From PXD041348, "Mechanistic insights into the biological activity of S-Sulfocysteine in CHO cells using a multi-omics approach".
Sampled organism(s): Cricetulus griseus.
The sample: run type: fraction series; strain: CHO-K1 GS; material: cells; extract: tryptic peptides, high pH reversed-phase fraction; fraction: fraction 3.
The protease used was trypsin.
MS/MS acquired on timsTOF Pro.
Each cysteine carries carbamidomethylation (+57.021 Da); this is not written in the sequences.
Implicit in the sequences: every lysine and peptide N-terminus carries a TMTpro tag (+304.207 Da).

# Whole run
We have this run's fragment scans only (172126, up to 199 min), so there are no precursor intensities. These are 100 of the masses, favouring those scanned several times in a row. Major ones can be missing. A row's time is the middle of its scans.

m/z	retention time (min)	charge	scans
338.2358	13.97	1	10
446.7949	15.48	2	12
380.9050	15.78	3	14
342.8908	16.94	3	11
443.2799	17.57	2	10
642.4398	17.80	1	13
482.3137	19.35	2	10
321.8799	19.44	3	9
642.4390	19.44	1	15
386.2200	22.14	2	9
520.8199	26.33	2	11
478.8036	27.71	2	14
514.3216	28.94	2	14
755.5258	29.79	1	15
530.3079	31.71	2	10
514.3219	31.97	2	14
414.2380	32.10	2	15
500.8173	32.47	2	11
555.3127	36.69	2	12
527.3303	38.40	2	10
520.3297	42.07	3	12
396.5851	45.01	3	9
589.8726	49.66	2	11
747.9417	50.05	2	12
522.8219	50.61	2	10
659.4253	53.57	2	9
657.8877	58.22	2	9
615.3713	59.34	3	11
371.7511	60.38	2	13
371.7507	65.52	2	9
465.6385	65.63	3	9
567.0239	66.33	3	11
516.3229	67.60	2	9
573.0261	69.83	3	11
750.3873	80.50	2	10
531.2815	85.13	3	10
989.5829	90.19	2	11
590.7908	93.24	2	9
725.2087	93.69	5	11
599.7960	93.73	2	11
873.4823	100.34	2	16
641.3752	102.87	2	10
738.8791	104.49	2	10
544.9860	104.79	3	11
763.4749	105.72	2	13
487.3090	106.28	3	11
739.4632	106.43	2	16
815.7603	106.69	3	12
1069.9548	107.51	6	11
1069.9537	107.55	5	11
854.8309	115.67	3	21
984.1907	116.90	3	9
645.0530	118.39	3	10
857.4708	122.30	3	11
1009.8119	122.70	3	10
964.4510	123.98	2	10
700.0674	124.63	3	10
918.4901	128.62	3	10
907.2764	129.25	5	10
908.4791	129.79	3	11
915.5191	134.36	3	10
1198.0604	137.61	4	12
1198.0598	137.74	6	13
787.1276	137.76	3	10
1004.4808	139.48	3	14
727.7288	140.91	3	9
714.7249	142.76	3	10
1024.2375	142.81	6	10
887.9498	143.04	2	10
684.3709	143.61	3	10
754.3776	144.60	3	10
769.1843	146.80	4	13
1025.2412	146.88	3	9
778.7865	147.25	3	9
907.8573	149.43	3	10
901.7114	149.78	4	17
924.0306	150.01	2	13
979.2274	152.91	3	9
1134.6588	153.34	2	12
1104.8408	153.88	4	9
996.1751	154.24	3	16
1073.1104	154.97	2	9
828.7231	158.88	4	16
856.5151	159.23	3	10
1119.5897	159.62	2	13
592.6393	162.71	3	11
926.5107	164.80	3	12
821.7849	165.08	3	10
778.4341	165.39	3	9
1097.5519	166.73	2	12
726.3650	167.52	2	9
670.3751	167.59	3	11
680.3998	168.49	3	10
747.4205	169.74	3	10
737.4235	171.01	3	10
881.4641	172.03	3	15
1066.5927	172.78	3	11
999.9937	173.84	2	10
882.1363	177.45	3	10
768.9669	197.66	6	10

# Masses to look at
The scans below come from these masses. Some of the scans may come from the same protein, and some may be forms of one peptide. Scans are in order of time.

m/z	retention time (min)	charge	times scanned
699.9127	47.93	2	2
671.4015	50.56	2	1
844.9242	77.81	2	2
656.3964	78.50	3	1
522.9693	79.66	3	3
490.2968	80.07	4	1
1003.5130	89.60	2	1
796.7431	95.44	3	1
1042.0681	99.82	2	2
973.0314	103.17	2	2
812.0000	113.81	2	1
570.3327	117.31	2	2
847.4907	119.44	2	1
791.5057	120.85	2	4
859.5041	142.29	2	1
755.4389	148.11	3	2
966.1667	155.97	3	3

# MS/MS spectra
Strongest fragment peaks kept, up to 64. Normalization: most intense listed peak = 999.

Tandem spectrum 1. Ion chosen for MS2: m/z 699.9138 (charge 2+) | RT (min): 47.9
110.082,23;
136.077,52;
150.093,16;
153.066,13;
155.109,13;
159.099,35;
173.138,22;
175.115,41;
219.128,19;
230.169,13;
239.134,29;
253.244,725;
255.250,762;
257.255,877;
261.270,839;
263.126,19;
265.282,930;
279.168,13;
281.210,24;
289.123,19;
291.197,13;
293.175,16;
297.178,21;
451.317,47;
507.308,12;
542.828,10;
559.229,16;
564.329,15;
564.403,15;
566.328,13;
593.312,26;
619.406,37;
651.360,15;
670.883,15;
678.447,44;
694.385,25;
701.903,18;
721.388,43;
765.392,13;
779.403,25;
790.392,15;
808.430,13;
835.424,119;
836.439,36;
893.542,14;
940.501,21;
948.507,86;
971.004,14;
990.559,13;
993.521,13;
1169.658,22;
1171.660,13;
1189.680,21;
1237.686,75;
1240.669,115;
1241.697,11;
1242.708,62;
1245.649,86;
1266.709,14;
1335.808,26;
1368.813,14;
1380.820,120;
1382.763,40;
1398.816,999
Best match: SNSQNIK
Match probability: 0.90
Close rivals: none found
Annotation: [(451.317, "y(1)"), (564.403, "y(2)"), (678.447, "y(3)"), (893.542, "y(5)"), (593.312, "b(3)"), (721.388, "b(4)"), (835.424, "b(5)"), (948.507, "b(6)"), (990.559, "y(6)-NH3"), (1398.816, "precursor")]

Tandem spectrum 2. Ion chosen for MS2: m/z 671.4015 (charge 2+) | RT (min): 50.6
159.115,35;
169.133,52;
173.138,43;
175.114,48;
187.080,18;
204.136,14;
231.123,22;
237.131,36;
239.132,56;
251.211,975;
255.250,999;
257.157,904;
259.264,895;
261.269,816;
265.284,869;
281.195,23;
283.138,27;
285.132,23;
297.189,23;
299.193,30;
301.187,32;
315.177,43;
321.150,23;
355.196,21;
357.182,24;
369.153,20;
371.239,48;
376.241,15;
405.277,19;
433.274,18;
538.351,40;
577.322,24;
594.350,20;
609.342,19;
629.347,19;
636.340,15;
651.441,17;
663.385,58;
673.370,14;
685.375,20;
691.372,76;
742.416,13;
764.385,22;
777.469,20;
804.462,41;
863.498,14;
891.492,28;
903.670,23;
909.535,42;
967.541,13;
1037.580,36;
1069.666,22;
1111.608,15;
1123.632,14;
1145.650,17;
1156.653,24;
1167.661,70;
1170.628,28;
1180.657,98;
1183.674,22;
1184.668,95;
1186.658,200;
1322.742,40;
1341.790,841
Best match: QGSNISK
Match probability: 0.90
Close rivals: none found
Annotation: [(538.351, "y(2)"), (651.441, "y(3)"), (909.535, "y(6)"), (433.274, "b(1)"), (577.322, "b(3)"), (691.372, "b(4)"), (804.462, "b(5)"), (891.492, "b(6)"), (673.370, "b(4)-H2O"), (405.277, "a(1)"), (863.498, "a(6)")]

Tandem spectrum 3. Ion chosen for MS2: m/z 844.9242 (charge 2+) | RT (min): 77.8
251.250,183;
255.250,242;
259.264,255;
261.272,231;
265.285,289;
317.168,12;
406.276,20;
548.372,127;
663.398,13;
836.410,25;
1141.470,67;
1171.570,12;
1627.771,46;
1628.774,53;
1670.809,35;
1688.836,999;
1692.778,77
Best match: TCCNWDPK
Match probability: 0.90
Close rivals: none found
Annotation: [(548.372, "y(2)"), (663.398, "y(3)"), (1141.470, "b(6)"), (836.410, "precursor-NH3²⁺"), (1688.836, "precursor")]

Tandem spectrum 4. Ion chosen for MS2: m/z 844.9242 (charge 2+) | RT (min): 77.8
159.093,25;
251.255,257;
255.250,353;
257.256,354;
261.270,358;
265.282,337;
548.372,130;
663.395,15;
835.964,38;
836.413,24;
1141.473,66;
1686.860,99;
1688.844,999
The same precursor as scan 3 and at about the same time. Shared peaks include scan 3's b(6), y(2) and y(3).
Best match: TCCNWDPK
Match probability: 0.90
Close rivals: none found
Annotation: [(548.372, "y(2)"), (663.395, "y(3)"), (1141.473, "b(6)"), (836.413, "precursor-NH3²⁺"), (1688.844, "precursor"), (159.093, "immonium W")]

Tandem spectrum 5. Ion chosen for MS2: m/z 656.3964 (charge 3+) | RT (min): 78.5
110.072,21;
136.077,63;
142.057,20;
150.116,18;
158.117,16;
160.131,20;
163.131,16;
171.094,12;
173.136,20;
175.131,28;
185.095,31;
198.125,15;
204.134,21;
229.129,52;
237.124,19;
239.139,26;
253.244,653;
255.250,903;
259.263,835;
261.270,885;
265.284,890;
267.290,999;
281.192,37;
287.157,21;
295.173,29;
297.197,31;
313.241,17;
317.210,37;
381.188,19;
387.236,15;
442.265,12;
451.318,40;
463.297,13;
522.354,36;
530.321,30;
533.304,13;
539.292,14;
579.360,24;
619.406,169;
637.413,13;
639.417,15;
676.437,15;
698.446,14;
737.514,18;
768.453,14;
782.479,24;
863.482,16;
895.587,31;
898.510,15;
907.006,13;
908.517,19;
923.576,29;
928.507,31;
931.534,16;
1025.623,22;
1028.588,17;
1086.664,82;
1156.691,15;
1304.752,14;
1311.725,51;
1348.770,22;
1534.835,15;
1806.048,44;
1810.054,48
Best match: KGEYVYPAK
Match probability: 0.90
Close rivals: none found
Annotation: [(451.318, "y(1)"), (522.354, "y(2)"), (619.406, "y(3)"), (737.514, "b(1)"), (923.576, "b(3)"), (1348.770, "b(6)"), (895.587, "a(3)"), (136.077, "immonium Y")]

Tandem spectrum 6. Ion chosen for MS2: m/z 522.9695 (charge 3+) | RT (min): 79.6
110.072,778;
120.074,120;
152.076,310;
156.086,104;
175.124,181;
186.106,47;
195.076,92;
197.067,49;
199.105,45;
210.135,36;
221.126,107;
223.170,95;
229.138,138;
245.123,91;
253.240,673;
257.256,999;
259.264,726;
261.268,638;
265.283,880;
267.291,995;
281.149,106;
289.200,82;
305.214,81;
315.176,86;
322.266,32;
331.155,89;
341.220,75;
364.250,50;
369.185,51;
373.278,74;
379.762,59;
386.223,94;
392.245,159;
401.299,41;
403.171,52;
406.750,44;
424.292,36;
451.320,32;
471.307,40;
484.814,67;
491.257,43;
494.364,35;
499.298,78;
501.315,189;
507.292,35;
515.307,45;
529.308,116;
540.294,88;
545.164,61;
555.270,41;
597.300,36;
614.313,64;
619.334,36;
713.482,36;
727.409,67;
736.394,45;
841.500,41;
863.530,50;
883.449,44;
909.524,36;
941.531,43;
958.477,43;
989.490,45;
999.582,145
Best match: SHPTILDIPNR
Match probability: 0.95
Close rivals: none found
Annotation: [(499.298, "y(4)"), (941.531, "y(8)"), (392.245, "b(1)"), (529.308, "b(2)"), (727.409, "b(4)"), (369.185, "y(3)-NH3"), (597.300, "y(5)-NH3"), (364.250, "a(1)"), (501.315, "a(2)"), (110.072, "immonium H"), (305.214, "cleaved tag")]

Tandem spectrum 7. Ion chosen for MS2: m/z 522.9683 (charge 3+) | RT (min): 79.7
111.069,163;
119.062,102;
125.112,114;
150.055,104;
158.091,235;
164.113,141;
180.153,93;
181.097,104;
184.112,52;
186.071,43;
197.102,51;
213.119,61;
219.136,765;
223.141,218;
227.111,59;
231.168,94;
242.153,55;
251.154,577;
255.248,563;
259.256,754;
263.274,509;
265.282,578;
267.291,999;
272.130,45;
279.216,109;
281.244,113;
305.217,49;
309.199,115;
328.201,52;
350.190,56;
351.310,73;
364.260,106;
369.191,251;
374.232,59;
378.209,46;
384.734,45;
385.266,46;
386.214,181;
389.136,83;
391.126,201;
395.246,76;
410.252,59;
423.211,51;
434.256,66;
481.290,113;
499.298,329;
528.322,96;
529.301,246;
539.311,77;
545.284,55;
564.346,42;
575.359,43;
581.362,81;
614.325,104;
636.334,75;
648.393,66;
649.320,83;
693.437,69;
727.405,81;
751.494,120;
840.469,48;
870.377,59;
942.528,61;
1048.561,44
The same precursor as scan 6 and at about the same time. Shared peaks include scan 6's b(2), b(4) and y(4).
Best match: SHPTILDIPNR
Match probability: 0.90
Close rivals: none found
Annotation: [(386.214, "y(3)"), (499.298, "y(4)"), (614.325, "y(5)"), (529.301, "b(2)"), (727.405, "b(4)"), (158.091, "y(1)-NH3"), (369.191, "y(3)-NH3"), (481.290, "y(4)-H2O")]

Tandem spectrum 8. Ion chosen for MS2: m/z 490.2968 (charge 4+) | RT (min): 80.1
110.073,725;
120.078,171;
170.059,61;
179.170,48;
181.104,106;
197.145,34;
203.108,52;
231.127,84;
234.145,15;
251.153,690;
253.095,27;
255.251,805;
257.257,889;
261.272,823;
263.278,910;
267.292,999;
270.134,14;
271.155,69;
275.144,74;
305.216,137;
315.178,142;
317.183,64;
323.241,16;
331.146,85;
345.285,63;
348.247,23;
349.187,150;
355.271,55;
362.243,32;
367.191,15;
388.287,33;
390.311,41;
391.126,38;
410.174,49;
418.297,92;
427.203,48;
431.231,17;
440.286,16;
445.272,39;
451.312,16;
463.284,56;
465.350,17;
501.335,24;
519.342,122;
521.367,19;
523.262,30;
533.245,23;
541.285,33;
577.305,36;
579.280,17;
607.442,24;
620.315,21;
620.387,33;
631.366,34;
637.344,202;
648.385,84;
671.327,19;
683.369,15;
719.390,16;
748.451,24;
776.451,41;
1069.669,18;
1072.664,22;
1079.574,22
Best match: LTEQLKPLHDR
Match probability: 0.99
Close rivals: none found
Annotation: [(427.203, "y(3)"), (637.344, "y(5)"), (418.297, "b(1)"), (519.342, "b(2)"), (648.385, "b(3)"), (776.451, "b(4)"), (410.174, "y(3)-NH3"), (523.262, "y(4)-NH3"), (620.315, "y(5)-NH3"), (501.335, "b(2)-H2O"), (620.387, "a(3)"), (748.451, "a(4)"), (110.073, "immonium H"), (305.216, "cleaved tag")]

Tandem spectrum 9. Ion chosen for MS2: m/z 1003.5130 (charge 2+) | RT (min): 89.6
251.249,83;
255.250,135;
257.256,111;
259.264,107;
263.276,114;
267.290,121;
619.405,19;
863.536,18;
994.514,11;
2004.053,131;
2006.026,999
Best match: ENGGYTGCPFPAK
Match probability: 0.60
Close rivals: none of these, probability 0.40
Annotation: [(619.405, "y(3)"), (863.536, "y(5)"), (994.514, "precursor-H2O²⁺"), (2006.026, "precursor")]

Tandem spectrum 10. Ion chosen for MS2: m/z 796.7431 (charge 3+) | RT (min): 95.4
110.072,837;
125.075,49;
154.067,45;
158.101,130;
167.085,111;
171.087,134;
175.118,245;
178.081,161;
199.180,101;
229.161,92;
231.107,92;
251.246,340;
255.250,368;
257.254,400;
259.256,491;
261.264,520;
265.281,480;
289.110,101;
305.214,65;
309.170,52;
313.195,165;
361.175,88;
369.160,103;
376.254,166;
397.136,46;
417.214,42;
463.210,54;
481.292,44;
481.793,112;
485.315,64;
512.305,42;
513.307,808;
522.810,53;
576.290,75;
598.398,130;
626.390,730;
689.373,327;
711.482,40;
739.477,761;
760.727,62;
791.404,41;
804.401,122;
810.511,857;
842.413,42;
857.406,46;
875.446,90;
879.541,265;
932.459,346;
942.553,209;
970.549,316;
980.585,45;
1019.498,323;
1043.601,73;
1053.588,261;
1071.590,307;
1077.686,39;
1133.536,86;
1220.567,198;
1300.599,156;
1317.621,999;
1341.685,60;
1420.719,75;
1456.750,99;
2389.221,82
Best match: AHILACTPSNSGADLLCQR
Match probability: 0.99
Close rivals: none found
Annotation: [(175.118, "y(1)"), (463.210, "y(3)"), (576.290, "y(4)"), (689.373, "y(5)"), (804.401, "y(6)"), (875.446, "y(7)"), (932.459, "y(8)"), (1019.498, "y(9)"), (1133.536, "y(10)"), (1220.567, "y(11)"), (1317.621, "y(12)"), (376.254, "b(1)"), (513.307, "b(2)"), (626.390, "b(3)"), (739.477, "b(4)"), (810.511, "b(5)"), (970.549, "b(6)"), (1071.590, "b(7)"), (1456.750, "b(11)"), (1300.599, "y(12)-NH3"), (1053.588, "b(7)-H2O"), (485.315, "a(2)"), (598.398, "a(3)"), (711.482, "a(4)"), (942.553, "a(6)"), (1043.601, "a(7)"), (110.072, "immonium H"), (305.214, "cleaved tag")]

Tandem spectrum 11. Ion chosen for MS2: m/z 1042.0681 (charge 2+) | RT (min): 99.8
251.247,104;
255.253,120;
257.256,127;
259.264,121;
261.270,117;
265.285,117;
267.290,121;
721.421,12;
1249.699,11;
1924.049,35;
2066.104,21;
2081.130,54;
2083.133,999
Best match: SLESNPEQLQAMK
Match probability: 0.60
Close rivals: none of these, probability 0.40
Annotation: [(2083.133, "precursor")]

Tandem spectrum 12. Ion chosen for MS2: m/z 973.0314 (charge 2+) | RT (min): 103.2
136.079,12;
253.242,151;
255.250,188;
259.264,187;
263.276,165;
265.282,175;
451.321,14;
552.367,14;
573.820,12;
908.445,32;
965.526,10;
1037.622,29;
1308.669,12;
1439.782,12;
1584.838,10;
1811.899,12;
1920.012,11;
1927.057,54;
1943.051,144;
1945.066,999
Best match: GPNGYDPQFITK
Match probability: 0.90
Close rivals: none found
Annotation: [(451.321, "y(1)"), (552.367, "y(2)"), (1037.622, "y(6)"), (908.445, "b(6)"), (1945.066, "precursor")]

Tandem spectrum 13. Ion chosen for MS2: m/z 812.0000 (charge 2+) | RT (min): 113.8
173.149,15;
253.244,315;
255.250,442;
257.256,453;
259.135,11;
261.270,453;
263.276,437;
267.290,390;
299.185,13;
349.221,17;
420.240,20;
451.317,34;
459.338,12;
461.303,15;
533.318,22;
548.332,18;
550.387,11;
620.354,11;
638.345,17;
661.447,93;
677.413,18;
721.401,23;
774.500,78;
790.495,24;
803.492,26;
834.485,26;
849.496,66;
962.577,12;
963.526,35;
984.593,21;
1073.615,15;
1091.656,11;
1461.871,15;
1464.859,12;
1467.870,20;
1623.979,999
Best match: GVSLLPSDVK
Match probability: 0.90
Close rivals: none found
Annotation: [(451.317, "y(1)"), (550.387, "y(2)"), (849.496, "y(5)"), (962.577, "y(6)"), (461.303, "b(2)"), (548.332, "b(3)"), (774.500, "b(5)"), (1073.615, "b(8)"), (803.492, "precursor-NH3²⁺")]
Likely interfering peptide: DISTLEPLK (2+), giving b(3) 620.354, b(4) 721.401, y(4) 790.495, b(5) 834.485, b(6) 963.526, y(7) 1091.656

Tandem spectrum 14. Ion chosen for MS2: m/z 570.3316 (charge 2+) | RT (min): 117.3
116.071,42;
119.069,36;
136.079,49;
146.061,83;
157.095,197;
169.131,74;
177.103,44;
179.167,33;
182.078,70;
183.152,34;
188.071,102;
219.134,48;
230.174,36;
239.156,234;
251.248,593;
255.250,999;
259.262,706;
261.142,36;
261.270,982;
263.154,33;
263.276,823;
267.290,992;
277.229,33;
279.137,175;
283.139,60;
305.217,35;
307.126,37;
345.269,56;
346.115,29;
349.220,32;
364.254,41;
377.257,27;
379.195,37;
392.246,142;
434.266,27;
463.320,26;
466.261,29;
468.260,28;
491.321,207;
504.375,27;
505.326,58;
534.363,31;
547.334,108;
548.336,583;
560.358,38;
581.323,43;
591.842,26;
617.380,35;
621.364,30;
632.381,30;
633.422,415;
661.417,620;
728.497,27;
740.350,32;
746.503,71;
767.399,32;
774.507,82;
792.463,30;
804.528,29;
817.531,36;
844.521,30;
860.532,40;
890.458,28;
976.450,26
Best match: SVGIISPY
Match probability: 0.99
Close rivals: none found
Annotation: [(182.078, "y(1)"), (279.137, "y(2)"), (392.246, "b(1)"), (491.321, "b(2)"), (548.336, "b(3)"), (661.417, "b(4)"), (774.507, "b(5)"), (364.254, "a(1)"), (463.320, "a(2)"), (633.422, "a(4)"), (305.217, "cleaved tag")]

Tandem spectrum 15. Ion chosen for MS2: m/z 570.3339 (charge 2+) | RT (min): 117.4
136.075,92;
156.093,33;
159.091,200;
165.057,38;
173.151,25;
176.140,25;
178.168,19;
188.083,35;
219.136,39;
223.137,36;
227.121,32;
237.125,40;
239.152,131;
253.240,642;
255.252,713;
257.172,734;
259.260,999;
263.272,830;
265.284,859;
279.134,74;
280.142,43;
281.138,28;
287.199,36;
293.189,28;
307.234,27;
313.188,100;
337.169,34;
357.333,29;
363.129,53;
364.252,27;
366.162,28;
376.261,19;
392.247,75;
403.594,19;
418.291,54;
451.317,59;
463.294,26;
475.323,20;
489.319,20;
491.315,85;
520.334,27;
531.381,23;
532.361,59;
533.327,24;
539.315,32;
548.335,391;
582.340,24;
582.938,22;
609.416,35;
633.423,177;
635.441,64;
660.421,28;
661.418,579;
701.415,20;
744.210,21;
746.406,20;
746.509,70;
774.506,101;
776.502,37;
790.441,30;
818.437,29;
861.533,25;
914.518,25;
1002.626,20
Same precursor as scan 14 and at about the same time. Shared peaks include that scan's b(1), b(2), b(3), b(4), b(5) and y(2).
Best match: SVGIISPY
Match probability: 0.98
Close rivals: none found
Annotation: [(279.134, "y(2)"), (366.162, "y(3)"), (392.247, "b(1)"), (491.315, "b(2)"), (548.335, "b(3)"), (661.418, "b(4)"), (774.506, "b(5)"), (861.533, "b(6)"), (364.252, "a(1)"), (520.334, "a(3)"), (633.423, "a(4)"), (746.509, "a(5)"), (136.075, "immonium Y")]

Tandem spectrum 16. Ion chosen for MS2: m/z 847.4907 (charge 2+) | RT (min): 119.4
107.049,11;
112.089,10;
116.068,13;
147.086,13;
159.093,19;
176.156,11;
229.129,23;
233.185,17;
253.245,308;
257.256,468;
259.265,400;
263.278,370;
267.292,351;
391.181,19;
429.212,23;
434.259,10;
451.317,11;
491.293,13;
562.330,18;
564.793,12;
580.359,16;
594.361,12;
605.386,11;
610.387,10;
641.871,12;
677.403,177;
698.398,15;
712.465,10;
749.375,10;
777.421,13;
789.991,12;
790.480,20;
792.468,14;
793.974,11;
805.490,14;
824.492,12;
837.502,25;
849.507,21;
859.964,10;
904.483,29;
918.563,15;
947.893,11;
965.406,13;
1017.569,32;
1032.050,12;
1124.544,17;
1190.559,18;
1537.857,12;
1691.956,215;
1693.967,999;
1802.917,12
Best match: WADVQLPEK
Match probability: 0.90
Close rivals: none found
Annotation: [(451.317, "y(1)"), (580.359, "y(2)"), (677.403, "y(3)"), (918.563, "y(5)"), (491.293, "b(1)"), (562.330, "b(2)"), (904.483, "b(5)"), (1017.569, "b(6)"), (1693.967, "precursor"), (159.093, "immonium W")]

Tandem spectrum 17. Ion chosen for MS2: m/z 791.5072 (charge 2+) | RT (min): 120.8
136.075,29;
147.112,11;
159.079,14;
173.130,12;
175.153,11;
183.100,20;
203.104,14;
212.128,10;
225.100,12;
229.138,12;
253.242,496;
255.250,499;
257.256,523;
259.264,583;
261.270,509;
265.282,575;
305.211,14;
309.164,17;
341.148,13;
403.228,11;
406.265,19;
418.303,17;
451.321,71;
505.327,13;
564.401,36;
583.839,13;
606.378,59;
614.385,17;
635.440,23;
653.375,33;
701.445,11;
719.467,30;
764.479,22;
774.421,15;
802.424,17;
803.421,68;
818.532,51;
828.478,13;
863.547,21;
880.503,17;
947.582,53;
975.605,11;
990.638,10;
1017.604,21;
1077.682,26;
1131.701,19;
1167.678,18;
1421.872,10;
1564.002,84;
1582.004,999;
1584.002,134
Best match: TVTLVEAIK
Match probability: 0.90
Close rivals: none found
Annotation: [(451.321, "y(1)"), (564.401, "y(2)"), (635.440, "y(3)"), (764.479, "y(4)"), (863.547, "y(5)"), (1077.682, "y(7)"), (406.265, "b(1)"), (505.327, "b(2)"), (606.378, "b(3)"), (719.467, "b(4)"), (818.532, "b(5)"), (947.582, "b(6)"), (1131.701, "b(8)"), (701.445, "b(4)-H2O"), (1582.004, "precursor")]

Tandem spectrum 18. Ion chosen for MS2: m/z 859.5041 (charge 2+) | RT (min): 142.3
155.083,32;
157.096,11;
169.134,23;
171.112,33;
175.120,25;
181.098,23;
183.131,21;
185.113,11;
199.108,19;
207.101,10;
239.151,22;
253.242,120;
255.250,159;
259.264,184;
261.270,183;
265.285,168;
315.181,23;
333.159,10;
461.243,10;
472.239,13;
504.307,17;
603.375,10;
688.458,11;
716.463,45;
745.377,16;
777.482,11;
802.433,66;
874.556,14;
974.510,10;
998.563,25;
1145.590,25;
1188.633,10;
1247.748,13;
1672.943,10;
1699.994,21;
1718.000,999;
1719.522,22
Best match: LLTLEVPGVTESR
Match probability: 0.65
Close rivals: none of these, probability 0.35
Annotation: [(175.120, "y(1)"), (745.377, "y(7)"), (874.556, "b(5)"), (1718.000, "precursor")]

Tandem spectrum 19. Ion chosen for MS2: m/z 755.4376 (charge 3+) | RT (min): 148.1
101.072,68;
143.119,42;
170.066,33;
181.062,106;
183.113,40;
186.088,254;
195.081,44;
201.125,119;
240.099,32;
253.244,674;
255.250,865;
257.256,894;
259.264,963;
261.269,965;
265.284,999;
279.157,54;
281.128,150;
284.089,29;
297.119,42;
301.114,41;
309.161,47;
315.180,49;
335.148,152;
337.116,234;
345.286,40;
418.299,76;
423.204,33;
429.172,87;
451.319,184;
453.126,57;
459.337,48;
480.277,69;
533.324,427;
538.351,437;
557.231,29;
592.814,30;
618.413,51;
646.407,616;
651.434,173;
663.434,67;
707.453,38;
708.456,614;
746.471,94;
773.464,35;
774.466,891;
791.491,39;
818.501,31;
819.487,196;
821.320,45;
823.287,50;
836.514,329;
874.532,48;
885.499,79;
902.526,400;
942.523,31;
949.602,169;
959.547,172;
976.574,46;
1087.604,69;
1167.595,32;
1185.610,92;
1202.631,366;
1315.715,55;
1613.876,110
Best match: LDLQQGQDLLQGLSK
Match probability: 0.99
Close rivals: none found
Annotation: [(451.319, "y(1)"), (538.351, "y(2)"), (651.434, "y(3)"), (708.456, "y(4)"), (836.514, "y(5)"), (949.602, "y(6)"), (418.299, "b(1)"), (533.324, "b(2)"), (646.407, "b(3)"), (774.466, "b(4)"), (902.526, "b(5)"), (959.547, "b(6)"), (1087.604, "b(7)"), (1202.631, "b(8)"), (1315.715, "b(9)"), (1613.876, "b(12)"), (818.501, "y(5)-H2O"), (819.487, "y(5)-NH3"), (885.499, "b(5)-NH3"), (942.523, "b(6)-NH3"), (1185.610, "b(8)-NH3"), (618.413, "a(3)"), (746.471, "a(4)"), (874.532, "a(5)"), (183.113, "int. LS-H2O"), (186.088, "int. QG"), (201.125, "int. LS"), (301.114, "int. GQD"), (429.172, "int. QGQD"), (101.072, "immonium Q")]

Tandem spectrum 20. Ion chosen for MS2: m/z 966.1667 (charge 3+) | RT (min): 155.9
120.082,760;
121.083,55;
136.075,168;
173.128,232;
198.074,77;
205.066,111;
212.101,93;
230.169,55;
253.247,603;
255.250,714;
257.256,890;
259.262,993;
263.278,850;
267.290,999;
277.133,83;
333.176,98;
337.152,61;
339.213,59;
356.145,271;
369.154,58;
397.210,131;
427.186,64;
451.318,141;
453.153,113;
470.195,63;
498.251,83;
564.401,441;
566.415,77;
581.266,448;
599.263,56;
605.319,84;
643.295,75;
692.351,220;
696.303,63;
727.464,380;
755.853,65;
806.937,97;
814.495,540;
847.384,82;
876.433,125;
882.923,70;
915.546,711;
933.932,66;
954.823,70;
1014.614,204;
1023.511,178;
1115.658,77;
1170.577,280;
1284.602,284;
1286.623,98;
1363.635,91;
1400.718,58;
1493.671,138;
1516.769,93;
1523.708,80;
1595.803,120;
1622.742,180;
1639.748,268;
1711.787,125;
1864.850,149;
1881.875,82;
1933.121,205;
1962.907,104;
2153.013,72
Best match: EGNSPSFFNPEEAATVTSYLK
Match probability: 0.99
Close rivals: none found
Annotation: [(451.318, "y(1)"), (564.401, "y(2)"), (727.464, "y(3)"), (814.495, "y(4)"), (915.546, "y(5)"), (1014.614, "y(6)"), (1115.658, "y(7)"), (806.937, "y(12)²⁺"), (605.319, "b(3)"), (692.351, "b(4)"), (876.433, "b(6)"), (1023.511, "b(7)"), (1170.577, "b(8)"), (1284.602, "b(9)"), (1639.748, "b(12)"), (1493.671, "b(11)-NH3"), (1864.850, "b(15)-H2O"), (356.145, "int. PEE"), (599.263, "int. PEEAAT"), (120.082, "immonium F"), (136.075, "immonium Y")]

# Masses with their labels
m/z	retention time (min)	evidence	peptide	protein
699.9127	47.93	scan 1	SNSQNIK	Dock5
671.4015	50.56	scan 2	QGSNISK	Mov10
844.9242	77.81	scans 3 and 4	TCCNWDPK	Mov10
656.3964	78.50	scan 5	KGEYVYPAK	Mov10
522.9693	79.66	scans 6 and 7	SHPTILDIPNR	Mov10
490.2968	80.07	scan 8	LTEQLKPLHDR	Dock5
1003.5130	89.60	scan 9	ENGGYTGCPFPAK (uncertain)	Mov10, if the peptide is right
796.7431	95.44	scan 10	AHILACTPSNSGADLLCQR	Mov10
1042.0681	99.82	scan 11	SLESNPEQLQAMK (uncertain)	Mov10, if the peptide is right
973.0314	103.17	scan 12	GPNGYDPQFITK	Mov10
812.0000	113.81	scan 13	GVSLLPSDVK	Mov10
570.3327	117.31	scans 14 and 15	SVGIISPY	Mov10
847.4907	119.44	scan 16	WADVQLPEK	Mov10
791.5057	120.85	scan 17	TVTLVEAIK	Mov10
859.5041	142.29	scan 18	LLTLEVPGVTESR (uncertain)	Mov10, if the peptide is right
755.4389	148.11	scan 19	LDLQQGQDLLQGLSK	Mov10
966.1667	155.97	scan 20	EGNSPSFFNPEEAATVTSYLK	Mov10

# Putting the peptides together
- Scans 1 and 8: 2 peptides of Dedicator of cytokinesis 5 (Dock5, A0A8C2MU65). These scans cover residues 645-651 and 1611-1621 of its 1868 residues.
- Scans 2, 3, 4, 5, 6, 7, 10, 12, 13, 14, 15, 16, 17, 19 and 20: 12 peptides of RNA helicase (Mov10, A0A8C2LZL3). These scans cover residues 82-90, 95-101, 481-490, 532-540, 549-567, 595-611, 717-728, 735-745, 789-809, 827-834 and 954-968 of its 1004 residues. Scans 9, 11 and 18 may belong here too.